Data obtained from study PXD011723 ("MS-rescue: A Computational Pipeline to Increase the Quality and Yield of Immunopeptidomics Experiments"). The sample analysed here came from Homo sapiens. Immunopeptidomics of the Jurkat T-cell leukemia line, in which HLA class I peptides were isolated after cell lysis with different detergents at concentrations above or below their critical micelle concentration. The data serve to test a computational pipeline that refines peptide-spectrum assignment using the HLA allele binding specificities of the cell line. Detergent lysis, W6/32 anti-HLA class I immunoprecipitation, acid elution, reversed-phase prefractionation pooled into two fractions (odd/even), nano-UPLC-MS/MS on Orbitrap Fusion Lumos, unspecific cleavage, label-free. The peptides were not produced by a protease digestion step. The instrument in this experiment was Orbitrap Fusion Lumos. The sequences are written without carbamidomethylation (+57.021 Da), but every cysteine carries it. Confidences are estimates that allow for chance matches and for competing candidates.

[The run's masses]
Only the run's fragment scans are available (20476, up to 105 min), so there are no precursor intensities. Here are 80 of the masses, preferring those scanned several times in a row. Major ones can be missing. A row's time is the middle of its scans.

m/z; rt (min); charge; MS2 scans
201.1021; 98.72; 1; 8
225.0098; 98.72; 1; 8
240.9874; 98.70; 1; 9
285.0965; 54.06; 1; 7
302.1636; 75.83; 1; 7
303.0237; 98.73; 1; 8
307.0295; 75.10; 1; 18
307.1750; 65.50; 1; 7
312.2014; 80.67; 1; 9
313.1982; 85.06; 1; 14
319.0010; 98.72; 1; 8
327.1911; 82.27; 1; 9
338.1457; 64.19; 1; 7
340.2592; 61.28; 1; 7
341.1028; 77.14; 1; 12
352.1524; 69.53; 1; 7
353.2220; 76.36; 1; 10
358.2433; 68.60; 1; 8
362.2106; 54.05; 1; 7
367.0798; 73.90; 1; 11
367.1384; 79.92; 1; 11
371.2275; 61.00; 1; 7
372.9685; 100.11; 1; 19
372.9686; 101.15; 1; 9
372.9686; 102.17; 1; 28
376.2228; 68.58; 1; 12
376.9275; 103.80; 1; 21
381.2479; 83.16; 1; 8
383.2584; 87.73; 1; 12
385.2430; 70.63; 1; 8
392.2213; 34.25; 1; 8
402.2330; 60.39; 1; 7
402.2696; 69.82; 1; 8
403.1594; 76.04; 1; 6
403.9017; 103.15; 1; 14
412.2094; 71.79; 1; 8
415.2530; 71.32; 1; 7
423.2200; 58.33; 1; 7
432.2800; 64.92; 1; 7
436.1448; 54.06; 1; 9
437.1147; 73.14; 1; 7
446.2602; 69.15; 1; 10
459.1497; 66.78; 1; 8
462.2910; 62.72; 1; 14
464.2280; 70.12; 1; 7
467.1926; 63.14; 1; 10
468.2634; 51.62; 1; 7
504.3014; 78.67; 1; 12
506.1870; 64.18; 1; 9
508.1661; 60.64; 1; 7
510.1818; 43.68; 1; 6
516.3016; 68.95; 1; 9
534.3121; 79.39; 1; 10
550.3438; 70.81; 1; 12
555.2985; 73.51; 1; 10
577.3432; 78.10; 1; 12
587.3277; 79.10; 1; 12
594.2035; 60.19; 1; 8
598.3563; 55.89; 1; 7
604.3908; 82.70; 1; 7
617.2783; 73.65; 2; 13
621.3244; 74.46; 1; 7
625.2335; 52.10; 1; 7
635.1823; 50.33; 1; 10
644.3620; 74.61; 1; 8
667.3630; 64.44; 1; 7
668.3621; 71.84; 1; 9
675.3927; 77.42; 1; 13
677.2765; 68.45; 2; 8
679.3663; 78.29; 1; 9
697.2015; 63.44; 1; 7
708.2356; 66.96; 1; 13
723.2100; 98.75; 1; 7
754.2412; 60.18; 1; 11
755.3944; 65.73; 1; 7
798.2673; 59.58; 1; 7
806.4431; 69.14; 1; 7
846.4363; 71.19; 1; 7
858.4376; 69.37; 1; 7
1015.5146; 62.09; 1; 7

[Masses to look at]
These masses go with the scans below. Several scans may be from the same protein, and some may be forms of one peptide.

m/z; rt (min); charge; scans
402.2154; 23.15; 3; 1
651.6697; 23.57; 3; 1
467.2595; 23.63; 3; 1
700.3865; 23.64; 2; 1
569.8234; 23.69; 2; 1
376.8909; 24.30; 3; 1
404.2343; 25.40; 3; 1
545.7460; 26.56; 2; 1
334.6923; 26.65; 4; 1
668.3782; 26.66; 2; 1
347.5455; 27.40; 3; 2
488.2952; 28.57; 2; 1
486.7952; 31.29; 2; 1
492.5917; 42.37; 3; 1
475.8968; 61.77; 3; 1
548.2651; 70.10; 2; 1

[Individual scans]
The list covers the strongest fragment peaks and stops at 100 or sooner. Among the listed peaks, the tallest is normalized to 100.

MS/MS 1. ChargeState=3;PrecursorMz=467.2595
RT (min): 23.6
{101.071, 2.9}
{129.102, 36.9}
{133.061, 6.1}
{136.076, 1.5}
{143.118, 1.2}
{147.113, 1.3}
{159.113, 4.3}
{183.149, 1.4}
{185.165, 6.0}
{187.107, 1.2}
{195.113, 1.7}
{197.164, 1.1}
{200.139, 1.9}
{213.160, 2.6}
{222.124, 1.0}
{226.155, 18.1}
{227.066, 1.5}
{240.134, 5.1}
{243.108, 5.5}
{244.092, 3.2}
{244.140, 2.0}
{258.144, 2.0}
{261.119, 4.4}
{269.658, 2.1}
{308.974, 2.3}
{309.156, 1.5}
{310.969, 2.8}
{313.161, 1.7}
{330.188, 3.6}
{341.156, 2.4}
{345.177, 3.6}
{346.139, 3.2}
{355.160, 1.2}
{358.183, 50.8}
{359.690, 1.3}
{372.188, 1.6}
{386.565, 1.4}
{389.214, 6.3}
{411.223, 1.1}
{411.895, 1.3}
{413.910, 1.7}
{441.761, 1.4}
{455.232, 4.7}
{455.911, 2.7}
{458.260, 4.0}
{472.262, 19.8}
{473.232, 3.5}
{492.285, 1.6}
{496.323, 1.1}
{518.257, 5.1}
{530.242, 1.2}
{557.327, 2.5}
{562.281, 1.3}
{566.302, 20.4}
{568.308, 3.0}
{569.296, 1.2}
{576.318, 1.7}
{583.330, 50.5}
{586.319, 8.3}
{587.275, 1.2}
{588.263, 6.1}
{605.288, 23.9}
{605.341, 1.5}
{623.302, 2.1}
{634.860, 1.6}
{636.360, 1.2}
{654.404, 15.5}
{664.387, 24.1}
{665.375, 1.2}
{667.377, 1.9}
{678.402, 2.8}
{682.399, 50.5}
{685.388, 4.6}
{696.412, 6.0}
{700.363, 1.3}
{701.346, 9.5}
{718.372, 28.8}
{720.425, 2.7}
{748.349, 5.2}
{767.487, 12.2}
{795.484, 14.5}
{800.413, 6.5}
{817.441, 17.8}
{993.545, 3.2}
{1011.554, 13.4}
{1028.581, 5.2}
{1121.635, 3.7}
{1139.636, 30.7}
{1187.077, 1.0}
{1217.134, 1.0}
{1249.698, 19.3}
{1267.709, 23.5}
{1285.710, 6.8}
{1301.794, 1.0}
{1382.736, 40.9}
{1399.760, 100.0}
Ion assignments:
immonium Q	101.071
y1+	133.061
internal VL-CO	185.165
y3++	195.113
internal VL	213.160
internal PK	226.155
internal EK-H2O	240.134
y2-H2O+	243.108
y2-NH3+	244.092
b2+	244.140
internal EK	258.144
y2+	261.119
a3+	330.188
b3-NH3+	341.156
internal SEK	345.177
b3+	358.183
y6++	359.690
y3-NH3+	372.188
y3+	389.214
b8++	441.761
b4+	455.232
internal LSEK	458.260
internal SEKQ	473.232
y4+	518.257
b5-NH3+	566.302
b5+	583.330
y5-H2O+	587.275
y5-NH3+	588.263
y5+	605.288
a6+	654.404
b6-H2O+	664.387
b6-NH3+	665.375
b6+	682.399
y6-H2O+	700.363
y6-NH3+	701.346
y6+	718.372
a7+	767.487
b7+	795.484
y7-NH3+	800.413
y7+	817.441
b9-H2O+	993.545
b9+	1011.554
b10-H2O+	1121.635
b11-H2O+	1249.698
b11+	1267.709
precursor+	1399.760
Rank 1: RSNPKVLSEKQN (99%)

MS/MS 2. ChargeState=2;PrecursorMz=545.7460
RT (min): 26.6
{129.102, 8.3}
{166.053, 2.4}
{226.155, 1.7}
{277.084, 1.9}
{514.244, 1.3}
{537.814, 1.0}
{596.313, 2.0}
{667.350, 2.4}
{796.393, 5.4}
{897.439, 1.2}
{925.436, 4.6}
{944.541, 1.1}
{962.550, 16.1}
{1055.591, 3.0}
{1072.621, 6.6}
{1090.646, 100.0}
Ion assignments:
y1+	166.053
y2-H2O+	277.084
b5+	596.313
b6+	667.350
b7+	796.393
a8+	897.439
b8+	925.436
Rank 1: VRNPEAEEM(ox) (90%)

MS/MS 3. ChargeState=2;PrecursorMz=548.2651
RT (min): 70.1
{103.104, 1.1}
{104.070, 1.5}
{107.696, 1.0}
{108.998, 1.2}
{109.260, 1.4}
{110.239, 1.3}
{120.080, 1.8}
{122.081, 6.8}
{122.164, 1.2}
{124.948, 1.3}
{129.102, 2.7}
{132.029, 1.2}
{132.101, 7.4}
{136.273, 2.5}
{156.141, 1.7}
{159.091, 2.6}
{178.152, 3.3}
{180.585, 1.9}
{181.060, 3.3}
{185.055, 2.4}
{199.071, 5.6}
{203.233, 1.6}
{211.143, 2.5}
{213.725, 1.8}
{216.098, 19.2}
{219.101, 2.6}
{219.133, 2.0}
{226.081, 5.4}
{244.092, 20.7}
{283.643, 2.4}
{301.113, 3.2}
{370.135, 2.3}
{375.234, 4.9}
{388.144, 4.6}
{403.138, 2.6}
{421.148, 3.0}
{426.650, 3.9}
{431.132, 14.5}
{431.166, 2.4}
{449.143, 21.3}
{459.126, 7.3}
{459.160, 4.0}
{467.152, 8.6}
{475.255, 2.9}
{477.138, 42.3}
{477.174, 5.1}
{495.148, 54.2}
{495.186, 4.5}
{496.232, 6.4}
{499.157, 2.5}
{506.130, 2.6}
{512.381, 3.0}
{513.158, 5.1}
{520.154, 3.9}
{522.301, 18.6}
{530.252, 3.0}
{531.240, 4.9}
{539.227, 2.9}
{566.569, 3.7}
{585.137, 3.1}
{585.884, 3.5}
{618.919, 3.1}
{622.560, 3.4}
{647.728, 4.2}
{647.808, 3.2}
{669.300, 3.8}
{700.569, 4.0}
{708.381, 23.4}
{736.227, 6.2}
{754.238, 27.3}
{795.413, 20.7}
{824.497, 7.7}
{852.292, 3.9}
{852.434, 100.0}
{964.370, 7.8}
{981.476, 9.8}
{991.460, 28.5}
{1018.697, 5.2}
Ion assignments:
immonium F	120.080
y1+	132.101
immonium W	159.091
a2+	216.098
y2+	219.133
b2-H2O+	226.081
b2+	244.092
b3+	301.113
b4-H2O+	370.135
y3+	375.234
b4+	388.144
y4+	522.301
y5+	708.381
y6+	795.413
y7+	852.434
y8+	981.476
Rank 1: NEGSWFRSL (99%)

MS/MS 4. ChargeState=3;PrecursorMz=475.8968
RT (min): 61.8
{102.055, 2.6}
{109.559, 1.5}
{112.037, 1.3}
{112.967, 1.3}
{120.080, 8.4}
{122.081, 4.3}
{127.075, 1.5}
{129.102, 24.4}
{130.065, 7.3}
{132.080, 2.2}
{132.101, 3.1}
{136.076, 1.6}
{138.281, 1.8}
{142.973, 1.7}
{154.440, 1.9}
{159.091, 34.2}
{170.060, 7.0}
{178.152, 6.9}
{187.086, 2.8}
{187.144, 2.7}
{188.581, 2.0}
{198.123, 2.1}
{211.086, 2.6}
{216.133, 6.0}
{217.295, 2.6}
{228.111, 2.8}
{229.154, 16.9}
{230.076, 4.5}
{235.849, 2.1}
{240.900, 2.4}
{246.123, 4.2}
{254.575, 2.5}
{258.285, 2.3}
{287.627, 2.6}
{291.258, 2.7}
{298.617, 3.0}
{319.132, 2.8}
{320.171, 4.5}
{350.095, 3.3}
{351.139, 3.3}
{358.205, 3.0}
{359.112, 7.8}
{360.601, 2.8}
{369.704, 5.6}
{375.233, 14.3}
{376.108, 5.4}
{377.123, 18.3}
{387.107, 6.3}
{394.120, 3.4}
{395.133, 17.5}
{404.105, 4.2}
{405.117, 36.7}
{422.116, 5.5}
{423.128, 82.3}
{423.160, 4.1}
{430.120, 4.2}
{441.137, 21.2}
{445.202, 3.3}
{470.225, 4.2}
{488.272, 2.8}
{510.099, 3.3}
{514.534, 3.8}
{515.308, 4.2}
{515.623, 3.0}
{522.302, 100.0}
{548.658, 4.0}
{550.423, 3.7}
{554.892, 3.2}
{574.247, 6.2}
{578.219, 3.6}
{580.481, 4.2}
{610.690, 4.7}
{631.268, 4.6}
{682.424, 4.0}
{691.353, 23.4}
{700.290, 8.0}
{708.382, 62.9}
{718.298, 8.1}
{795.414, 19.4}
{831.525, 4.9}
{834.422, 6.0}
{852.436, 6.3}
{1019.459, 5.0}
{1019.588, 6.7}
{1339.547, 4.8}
Compared with scan 3, this peptide measures about 330.15 Da heavier. Shared peaks include scan 3's y1+, y3+, y4+, y5+, y6+ and y7+. Moved by the same mass: that scan's b2+ to 574.247 (b5+ here), b3+ to 631.268 (b6+ here), b4+ to 718.298 (b7+ here).
Ion assignments:
immonium E	102.055
immonium F	120.080
y1+	132.101
immonium W	159.091
b2-H2O+	198.123
b2+	216.133
internal DN	230.076
b5++	287.627
b7-NH3++	351.139
y3-NH3+	358.205
y3+	375.233
b4+	445.202
precursor-NH3+++	470.225
y4+	522.302
b5+	574.247
b6+	631.268
y5-NH3+	691.353
b7-H2O+	700.290
y5+	708.382
b7+	718.298
y6+	795.414
y7-H2O+	834.422
y7+	852.436
Rank 1: SKDNEGSWFRSL (98%)

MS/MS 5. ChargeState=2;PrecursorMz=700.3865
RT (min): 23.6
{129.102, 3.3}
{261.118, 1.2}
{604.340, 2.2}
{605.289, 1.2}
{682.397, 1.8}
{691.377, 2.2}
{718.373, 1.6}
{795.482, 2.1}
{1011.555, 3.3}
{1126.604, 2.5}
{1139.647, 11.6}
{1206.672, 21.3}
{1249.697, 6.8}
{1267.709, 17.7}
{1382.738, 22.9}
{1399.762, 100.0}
Same neutral mass as scan 1, in a different charge state and at about the same time. Shared peaks include scan 1's b6+, b7+, b9+, b11+, y2+, y5+ and y6+.
Ion assignments:
y2+	261.118
y5+	605.289
b6+	682.397
precursor-H2O++	691.377
y6+	718.373
b7+	795.482
b9+	1011.555
b10+	1139.647
b11-H2O+	1249.697
b11+	1267.709
precursor+	1399.762
Rank 1: RSNPKVLSEKQN (90%)

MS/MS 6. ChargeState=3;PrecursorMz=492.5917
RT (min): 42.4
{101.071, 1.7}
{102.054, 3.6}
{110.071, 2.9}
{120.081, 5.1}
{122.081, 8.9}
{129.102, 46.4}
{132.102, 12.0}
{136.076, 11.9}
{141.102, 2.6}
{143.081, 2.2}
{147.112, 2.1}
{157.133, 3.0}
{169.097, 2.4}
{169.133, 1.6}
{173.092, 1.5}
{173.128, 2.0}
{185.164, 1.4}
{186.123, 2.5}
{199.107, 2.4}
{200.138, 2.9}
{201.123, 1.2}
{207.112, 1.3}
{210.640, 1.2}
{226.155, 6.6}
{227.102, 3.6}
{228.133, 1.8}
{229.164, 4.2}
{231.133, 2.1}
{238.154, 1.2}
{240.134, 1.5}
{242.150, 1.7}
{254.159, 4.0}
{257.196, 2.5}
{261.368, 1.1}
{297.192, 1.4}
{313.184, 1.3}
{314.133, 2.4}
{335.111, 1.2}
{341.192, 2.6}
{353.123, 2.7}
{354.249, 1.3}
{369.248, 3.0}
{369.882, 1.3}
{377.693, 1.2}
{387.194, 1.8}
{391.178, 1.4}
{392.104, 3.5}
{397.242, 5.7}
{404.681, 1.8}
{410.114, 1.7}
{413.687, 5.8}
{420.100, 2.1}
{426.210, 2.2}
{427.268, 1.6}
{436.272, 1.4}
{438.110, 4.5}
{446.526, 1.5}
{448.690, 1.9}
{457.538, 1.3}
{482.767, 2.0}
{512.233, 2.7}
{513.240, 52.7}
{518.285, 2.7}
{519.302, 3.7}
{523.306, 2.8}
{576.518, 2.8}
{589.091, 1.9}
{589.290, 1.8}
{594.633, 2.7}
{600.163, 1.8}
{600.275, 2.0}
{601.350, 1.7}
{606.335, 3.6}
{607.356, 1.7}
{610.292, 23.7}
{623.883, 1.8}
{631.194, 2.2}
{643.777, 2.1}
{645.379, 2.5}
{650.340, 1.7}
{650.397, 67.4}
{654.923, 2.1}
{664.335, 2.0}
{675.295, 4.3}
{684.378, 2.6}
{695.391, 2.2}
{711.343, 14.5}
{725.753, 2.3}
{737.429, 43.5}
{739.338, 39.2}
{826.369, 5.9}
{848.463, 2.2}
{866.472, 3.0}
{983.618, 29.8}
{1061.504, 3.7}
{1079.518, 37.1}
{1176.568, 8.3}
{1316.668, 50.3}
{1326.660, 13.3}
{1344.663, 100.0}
Ion assignments:
immonium E	102.054
y1+	132.102
internal PA-CO	141.102
internal PA	169.097
internal PE-CO	199.107
internal PE	227.102
internal PR	254.159
internal PES	314.133
b3+	341.192
y4+	397.242
b8-H2O++	404.681
b8++	413.687
internal PRGD	426.210
b5+	513.240
internal PRPPA	519.302
b6+	610.292
y6+	650.397
internal PESPRP	664.335
a7+	711.343
y7+	737.429
b7+	739.338
b8+	826.369
y8-H2O+	848.463
y8+	866.472
b10-H2O+	1061.504
b10+	1079.518
b11+	1176.568
a13+	1316.668
b13-H2O+	1326.660
b13+	1344.663
Rank 1: SPRGDPESPRPPAL (99%)

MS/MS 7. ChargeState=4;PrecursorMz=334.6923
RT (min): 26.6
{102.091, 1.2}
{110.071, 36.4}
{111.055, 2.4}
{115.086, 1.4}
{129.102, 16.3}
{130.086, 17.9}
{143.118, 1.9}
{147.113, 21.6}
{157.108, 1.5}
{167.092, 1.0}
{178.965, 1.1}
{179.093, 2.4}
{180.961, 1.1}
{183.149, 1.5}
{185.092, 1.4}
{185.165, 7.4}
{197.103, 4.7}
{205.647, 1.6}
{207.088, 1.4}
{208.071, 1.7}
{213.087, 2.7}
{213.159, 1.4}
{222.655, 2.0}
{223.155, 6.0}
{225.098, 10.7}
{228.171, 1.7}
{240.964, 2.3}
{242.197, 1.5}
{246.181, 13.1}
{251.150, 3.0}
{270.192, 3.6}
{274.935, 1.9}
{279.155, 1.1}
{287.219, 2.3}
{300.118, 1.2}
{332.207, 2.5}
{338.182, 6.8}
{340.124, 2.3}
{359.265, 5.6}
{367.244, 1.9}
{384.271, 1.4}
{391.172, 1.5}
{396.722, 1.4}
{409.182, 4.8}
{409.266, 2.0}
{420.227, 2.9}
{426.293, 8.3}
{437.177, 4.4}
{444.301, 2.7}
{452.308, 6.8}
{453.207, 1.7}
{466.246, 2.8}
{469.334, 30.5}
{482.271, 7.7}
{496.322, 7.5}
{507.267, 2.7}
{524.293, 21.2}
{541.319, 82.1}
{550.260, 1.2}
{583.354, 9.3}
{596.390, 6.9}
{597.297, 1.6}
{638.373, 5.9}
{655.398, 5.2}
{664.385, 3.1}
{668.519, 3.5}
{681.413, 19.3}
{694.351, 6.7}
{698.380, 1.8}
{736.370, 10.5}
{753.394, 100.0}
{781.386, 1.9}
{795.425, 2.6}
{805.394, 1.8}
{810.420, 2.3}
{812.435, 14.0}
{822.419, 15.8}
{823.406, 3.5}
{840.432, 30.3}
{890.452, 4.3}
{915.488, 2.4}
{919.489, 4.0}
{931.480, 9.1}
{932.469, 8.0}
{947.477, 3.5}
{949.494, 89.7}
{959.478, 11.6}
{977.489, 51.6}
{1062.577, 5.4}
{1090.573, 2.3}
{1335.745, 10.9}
Ion assignments:
immonium H	110.071
y1-H2O+	129.102
y1-NH3+	130.086
y1+	147.113
internal DP-CO	185.092
internal IV-CO	185.165
internal SH-CO	197.103
internal SH-H2O	207.088
internal DP	213.087
internal IV	213.159
internal HI-CO	223.155
internal SH	225.098
y2-H2O+	228.171
a2+	242.197
y2+	246.181
internal HI	251.150
b2+	270.192
internal PDS	300.118
internal SHI	338.182
internal DSH	340.124
y3+	359.265
b3-NH3+	409.266
b3+	426.293
internal PDSH	437.177
internal DSHI	453.207
internal LRDP	482.271
y4+	496.322
b4-NH3+	524.293
b4+	541.319
internal PDSHI	550.260
y5+	583.354
b5+	638.373
y6+	698.380
b6-NH3+	736.370
b6+	753.394
a7+	812.435
b7-H2O+	822.419
b7-NH3+	823.406
b7+	840.432
a8+	949.494
b8-H2O+	959.478
b8+	977.489
a9+	1062.577
b9+	1090.573
precursor+	1335.745
Rank 1: RLRDPDSHIVK (99%)

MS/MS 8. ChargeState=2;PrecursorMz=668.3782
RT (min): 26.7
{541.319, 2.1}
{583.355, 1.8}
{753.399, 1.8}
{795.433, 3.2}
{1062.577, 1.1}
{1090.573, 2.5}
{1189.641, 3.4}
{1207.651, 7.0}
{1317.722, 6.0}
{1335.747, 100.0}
Same neutral mass as scan 7, in a different charge state and at about the same time. The peaks in common include that scan's b4+, b6+, b9+ and y5+.
Ion assignments:
b4+	541.319
y5+	583.355
b6+	753.399
y7+	795.433
a9+	1062.577
b9+	1090.573
b10+	1189.641
precursor+	1335.747
Rank 1: RLRDPDSHIVK (90%)

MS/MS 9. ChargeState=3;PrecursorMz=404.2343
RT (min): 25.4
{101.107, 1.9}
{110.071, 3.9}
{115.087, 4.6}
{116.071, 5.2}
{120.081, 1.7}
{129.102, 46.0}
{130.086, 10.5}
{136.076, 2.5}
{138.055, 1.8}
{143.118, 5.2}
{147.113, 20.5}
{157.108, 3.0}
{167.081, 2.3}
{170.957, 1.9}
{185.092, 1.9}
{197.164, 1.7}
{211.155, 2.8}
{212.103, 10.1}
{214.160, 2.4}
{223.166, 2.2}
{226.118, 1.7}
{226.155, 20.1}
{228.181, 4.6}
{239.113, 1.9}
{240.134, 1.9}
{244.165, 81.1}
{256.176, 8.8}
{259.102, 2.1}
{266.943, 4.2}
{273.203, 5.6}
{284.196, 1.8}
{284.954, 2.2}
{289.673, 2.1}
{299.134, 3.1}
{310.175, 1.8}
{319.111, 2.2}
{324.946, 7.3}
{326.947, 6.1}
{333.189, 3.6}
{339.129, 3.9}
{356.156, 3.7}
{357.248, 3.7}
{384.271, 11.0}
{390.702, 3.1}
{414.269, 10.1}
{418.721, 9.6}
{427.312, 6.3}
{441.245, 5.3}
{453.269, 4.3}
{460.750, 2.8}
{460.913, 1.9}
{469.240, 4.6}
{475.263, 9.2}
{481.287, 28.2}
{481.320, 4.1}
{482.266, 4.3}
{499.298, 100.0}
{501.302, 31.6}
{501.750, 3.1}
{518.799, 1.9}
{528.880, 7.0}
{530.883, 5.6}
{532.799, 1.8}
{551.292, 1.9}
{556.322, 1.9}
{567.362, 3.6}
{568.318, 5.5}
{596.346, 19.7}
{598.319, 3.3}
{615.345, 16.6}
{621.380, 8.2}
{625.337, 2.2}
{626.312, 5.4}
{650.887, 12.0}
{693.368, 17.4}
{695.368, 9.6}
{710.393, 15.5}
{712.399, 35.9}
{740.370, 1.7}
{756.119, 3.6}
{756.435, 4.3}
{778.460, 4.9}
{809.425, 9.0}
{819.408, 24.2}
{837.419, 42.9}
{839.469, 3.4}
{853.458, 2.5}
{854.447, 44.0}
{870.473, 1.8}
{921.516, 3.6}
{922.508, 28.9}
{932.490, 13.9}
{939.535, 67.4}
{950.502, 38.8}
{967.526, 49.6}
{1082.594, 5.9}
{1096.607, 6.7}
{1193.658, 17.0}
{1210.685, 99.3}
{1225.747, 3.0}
Ion assignments:
immonium K	101.107
b2-NH3++	120.081
y1-H2O+	129.102
y1-NH3+	130.086
y1+	147.113
internal PN	212.103
y2-H2O+	226.155
a2+	228.181
y2+	244.165
b2+	256.176
internal NSG	259.102
b5-H2O++	289.673
internal PNS	299.134
internal PNSG	356.156
y3+	357.248
b3+	384.271
b7-NH3++	390.702
y4+	414.269
b8-H2O++	418.721
internal PNSGL	469.240
b9-H2O++	475.263
b4-H2O+	481.287
b4+	499.298
y5+	501.302
b10++	532.799
b5+	596.346
y6-NH3+	598.319
y6+	615.345
b6-NH3+	693.368
y7-NH3+	695.368
b6+	710.393
y7+	712.399
b8-NH3+	837.419
b8+	854.447
a9+	939.535
b9-NH3+	950.502
b9+	967.526
precursor+	1210.685
Rank 1: RVKDPNSGLPK (99%)

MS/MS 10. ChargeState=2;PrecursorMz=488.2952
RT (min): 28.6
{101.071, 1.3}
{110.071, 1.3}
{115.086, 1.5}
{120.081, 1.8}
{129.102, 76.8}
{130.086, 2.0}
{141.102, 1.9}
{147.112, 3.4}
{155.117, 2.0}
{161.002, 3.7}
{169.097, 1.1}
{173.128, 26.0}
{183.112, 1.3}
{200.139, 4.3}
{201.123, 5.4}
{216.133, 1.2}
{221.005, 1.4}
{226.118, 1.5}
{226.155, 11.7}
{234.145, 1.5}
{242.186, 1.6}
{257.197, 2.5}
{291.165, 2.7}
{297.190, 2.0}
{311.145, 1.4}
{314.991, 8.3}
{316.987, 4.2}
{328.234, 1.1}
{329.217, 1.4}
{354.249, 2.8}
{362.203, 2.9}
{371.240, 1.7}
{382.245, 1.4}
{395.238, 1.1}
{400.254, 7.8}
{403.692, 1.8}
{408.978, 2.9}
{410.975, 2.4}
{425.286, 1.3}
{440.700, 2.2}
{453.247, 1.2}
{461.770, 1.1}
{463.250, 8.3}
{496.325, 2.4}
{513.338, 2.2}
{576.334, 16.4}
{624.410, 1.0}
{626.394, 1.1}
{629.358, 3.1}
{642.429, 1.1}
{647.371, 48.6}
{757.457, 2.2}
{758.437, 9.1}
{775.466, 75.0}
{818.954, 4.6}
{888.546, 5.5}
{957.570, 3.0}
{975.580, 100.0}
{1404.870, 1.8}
Ion assignments:
y1-H2O+	129.102
y1-NH3+	130.086
y1+	147.112
a2+	173.128
b2-H2O+	183.112
internal KA	200.139
b2+	201.123
y2-H2O+	216.133
y2+	234.145
internal LK	242.186
y3+	291.165
b3+	329.217
y4+	362.203
b4-H2O+	382.245
b4+	400.254
y5+	463.250
b5+	513.338
y6+	576.334
y7-H2O+	629.358
y7+	647.371
y8-H2O+	757.457
y8-NH3+	758.437
y8+	775.466
y9+	888.546
precursor+	975.580
Rank 1: SLKAITAGSK (99%)

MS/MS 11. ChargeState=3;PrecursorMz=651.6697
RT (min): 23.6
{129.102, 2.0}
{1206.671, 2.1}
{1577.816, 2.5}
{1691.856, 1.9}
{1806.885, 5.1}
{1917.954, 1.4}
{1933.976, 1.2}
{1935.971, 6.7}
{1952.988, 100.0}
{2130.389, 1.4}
Ion assignments:
y1-H2O+	129.102
b13+	1577.816
b14+	1691.856
b15+	1806.885
precursor+	1952.988
Rank 1: FERSKRKNPAAYENDK (60%); other (40%)

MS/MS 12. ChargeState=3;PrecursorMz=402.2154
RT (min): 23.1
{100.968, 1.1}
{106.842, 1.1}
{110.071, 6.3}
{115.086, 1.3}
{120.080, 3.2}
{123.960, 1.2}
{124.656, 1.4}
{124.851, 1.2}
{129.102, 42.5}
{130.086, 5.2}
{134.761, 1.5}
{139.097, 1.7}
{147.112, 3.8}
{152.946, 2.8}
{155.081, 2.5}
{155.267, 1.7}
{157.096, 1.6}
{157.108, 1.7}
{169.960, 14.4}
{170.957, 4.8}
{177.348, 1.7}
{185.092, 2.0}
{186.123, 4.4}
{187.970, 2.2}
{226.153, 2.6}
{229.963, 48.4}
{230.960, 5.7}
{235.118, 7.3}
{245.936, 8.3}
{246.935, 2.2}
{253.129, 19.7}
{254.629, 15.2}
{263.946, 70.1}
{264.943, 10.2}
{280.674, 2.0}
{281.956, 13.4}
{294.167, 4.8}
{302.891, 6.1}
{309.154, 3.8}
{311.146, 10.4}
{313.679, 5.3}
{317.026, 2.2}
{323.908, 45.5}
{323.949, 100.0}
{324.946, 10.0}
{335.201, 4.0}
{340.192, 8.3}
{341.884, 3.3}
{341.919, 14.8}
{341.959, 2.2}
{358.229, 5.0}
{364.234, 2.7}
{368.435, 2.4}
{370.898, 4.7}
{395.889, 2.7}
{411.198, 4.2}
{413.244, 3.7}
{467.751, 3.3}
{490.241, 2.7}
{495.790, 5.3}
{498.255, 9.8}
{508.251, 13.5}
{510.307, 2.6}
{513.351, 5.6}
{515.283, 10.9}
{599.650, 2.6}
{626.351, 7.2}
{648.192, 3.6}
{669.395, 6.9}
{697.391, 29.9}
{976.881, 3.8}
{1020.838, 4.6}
Ion assignments:
immonium H	110.071
immonium F	120.080
y2-H2O+	235.118
y2+	253.129
y5++	254.629
b2+	294.167
b5++	313.679
b6-H2O++	340.192
y4+	411.198
a3+	413.244
b9-H2O++	467.751
y5-H2O+	490.241
b4+	498.255
y5+	508.251
b5+	626.351
a6+	669.395
b6+	697.391
Rank 1: RHFGKAPGTPH (95%)

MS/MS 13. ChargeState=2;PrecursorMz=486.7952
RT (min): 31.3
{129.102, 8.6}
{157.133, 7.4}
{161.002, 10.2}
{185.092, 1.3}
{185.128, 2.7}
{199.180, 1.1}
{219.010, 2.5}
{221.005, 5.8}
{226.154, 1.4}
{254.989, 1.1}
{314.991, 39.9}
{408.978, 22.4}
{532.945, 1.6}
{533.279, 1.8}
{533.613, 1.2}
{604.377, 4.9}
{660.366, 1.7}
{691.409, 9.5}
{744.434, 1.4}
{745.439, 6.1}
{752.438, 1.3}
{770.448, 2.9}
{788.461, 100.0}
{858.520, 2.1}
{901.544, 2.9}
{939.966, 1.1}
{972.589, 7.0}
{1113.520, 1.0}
Ion assignments:
y1-H2O+	129.102
a2+	157.133
internal PS	185.092
b2+	185.128
y5+	604.377
y6+	691.409
y7-H2O+	770.448
y7+	788.461
y8+	901.544
precursor+	972.589
Rank 1: ALPSSIRTK (99%)

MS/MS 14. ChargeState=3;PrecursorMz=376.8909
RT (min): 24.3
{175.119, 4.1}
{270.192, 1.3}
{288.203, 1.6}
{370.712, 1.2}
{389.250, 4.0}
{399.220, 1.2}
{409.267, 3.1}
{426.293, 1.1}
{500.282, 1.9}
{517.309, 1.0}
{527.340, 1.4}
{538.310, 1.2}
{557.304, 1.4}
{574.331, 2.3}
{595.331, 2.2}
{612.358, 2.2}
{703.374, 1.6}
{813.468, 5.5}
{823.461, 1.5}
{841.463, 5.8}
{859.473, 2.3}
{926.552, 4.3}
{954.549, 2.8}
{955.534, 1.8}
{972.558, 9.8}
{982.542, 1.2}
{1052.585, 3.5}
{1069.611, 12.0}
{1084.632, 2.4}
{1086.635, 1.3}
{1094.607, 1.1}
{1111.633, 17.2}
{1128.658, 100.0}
Ion assignments:
y1+	175.119
b2+	270.192
y2+	288.203
b6++	370.712
y3+	389.250
b3-NH3+	409.267
b3+	426.293
y4-NH3+	500.282
y4+	517.309
b4-NH3+	538.310
y5-NH3+	557.304
y5+	574.331
b5-NH3+	595.331
b5+	612.358
y6+	703.374
a7+	813.468
b7-H2O+	823.461
b7+	841.463
y7+	859.473
a8+	926.552
b8+	954.549
y8-NH3+	955.534
y8+	972.558
precursor+	1128.658
Rank 1: RLREGQTLR (99%)

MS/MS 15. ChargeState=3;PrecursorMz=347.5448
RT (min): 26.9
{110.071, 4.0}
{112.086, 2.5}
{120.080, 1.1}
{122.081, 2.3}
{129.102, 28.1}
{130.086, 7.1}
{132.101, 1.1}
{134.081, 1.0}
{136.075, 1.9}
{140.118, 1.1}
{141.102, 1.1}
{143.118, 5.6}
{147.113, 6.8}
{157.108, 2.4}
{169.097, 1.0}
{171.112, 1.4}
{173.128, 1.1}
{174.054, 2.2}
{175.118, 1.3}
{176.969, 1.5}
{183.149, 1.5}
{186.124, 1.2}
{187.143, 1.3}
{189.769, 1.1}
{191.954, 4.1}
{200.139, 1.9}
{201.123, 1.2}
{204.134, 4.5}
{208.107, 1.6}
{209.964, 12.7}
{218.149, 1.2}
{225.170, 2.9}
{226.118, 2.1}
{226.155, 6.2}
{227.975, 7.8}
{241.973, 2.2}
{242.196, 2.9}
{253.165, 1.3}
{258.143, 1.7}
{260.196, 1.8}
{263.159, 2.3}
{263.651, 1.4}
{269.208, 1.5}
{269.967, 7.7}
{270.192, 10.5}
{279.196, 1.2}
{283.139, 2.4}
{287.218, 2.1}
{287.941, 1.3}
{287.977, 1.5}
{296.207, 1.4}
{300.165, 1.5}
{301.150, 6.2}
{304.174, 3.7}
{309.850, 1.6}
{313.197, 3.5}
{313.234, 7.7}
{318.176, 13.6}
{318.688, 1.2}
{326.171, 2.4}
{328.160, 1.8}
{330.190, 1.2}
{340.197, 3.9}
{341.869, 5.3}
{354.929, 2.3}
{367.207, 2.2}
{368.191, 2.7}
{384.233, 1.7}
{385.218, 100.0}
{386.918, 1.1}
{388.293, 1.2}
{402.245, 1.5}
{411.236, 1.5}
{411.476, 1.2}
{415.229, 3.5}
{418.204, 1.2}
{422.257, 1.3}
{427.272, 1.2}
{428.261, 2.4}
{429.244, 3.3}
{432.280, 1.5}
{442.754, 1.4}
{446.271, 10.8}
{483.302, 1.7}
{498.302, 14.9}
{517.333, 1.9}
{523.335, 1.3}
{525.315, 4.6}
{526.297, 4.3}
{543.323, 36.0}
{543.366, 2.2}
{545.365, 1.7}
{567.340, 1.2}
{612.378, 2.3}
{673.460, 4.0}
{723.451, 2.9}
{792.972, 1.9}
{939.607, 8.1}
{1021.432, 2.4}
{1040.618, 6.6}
Ion assignments:
immonium R-NH3	112.086
y1-H2O+	129.102
y1-NH3+	130.086
y1+	147.113
y2-H2O+	186.124
y2+	204.134
internal PK	226.155
a2+	242.196
b2-NH3+	253.165
y5-NH3++	263.651
b2+	270.192
y3-H2O+	300.165
y3-NH3+	301.150
y3+	318.176
internal DIP	326.171
internal PKN	340.197
precursor-NH3+++	341.869
b3-H2O+	367.207
b3-NH3+	368.191
b3+	385.218
y4-H2O+	428.261
y4-NH3+	429.244
y4+	446.271
b4+	498.302
y5-NH3+	526.297
y5+	543.323
b6+	723.451
precursor+	1040.618
Rank 1: RIDIPKNGK (99%)

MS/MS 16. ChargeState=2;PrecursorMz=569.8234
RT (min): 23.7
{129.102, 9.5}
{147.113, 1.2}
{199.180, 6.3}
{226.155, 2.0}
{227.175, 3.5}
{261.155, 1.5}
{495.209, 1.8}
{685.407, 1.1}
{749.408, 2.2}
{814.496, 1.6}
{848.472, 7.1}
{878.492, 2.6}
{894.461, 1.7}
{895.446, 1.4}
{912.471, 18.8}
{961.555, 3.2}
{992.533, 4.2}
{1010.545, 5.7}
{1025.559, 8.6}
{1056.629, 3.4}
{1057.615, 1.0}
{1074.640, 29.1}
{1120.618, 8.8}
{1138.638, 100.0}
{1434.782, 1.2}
Ion assignments:
y1-H2O+	129.102
y1+	147.113
a2+	199.180
b2+	227.175
y2+	261.155
y6-CH4SO+	685.407
y6+	749.408
b7-CH4SO+	814.496
y7-CH4SO+	848.472
b7+	878.492
y7-NH3+	895.446
y7+	912.471
y8-CH4SO+	961.555
b8+	992.533
y8+	1025.559
precursor+	1138.638
Rank 1: ILYGRM(ox)KNK (99%)

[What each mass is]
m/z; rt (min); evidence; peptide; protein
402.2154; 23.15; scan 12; RHFGKAPGTPH; RPL18
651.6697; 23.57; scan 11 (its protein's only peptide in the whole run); FERSKRKNPAAYENDK (uncertain); UQCRQ, if the peptide is right (rests on one peptide)
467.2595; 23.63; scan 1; RSNPKVLSEKQN; UTP23
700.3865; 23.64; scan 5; RSNPKVLSEKQN; UTP23
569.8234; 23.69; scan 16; ILYGRM(ox)KNK; UTP20
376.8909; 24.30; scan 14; RLREGQTLR; HAX1
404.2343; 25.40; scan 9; RVKDPNSGLPK; DBNL
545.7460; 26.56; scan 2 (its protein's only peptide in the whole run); VRNPEAEEM(ox); CUEDC2 (rests on one peptide)
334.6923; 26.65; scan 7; RLRDPDSHIVK; KIFBP
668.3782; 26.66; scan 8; RLRDPDSHIVK; KIFBP
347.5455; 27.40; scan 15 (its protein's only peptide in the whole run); RIDIPKNGK; SIN3B (rests on one peptide)
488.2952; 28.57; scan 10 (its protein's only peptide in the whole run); SLKAITAGSK; ENDOG (rests on one peptide)
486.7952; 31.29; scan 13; ALPSSIRTK; POLDIP3
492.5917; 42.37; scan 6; SPRGDPESPRPPAL; HAX1
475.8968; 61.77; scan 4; SKDNEGSWFRSL; NIPSNAP1
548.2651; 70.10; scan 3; NEGSWFRSL; NIPSNAP1

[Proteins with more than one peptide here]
- Scans 3 and 4: 2 peptides of Protein NipSnap homolog 1 (NIPSNAP1, Q9BPW8). These scans cover residues 36-47 of its 284 residues.
- Scans 6 and 14: 2 peptides of HCLS1-associated protein X-1 (HAX1, O00165). These scans cover residues 118-126 and 248-261 of its 279 residues.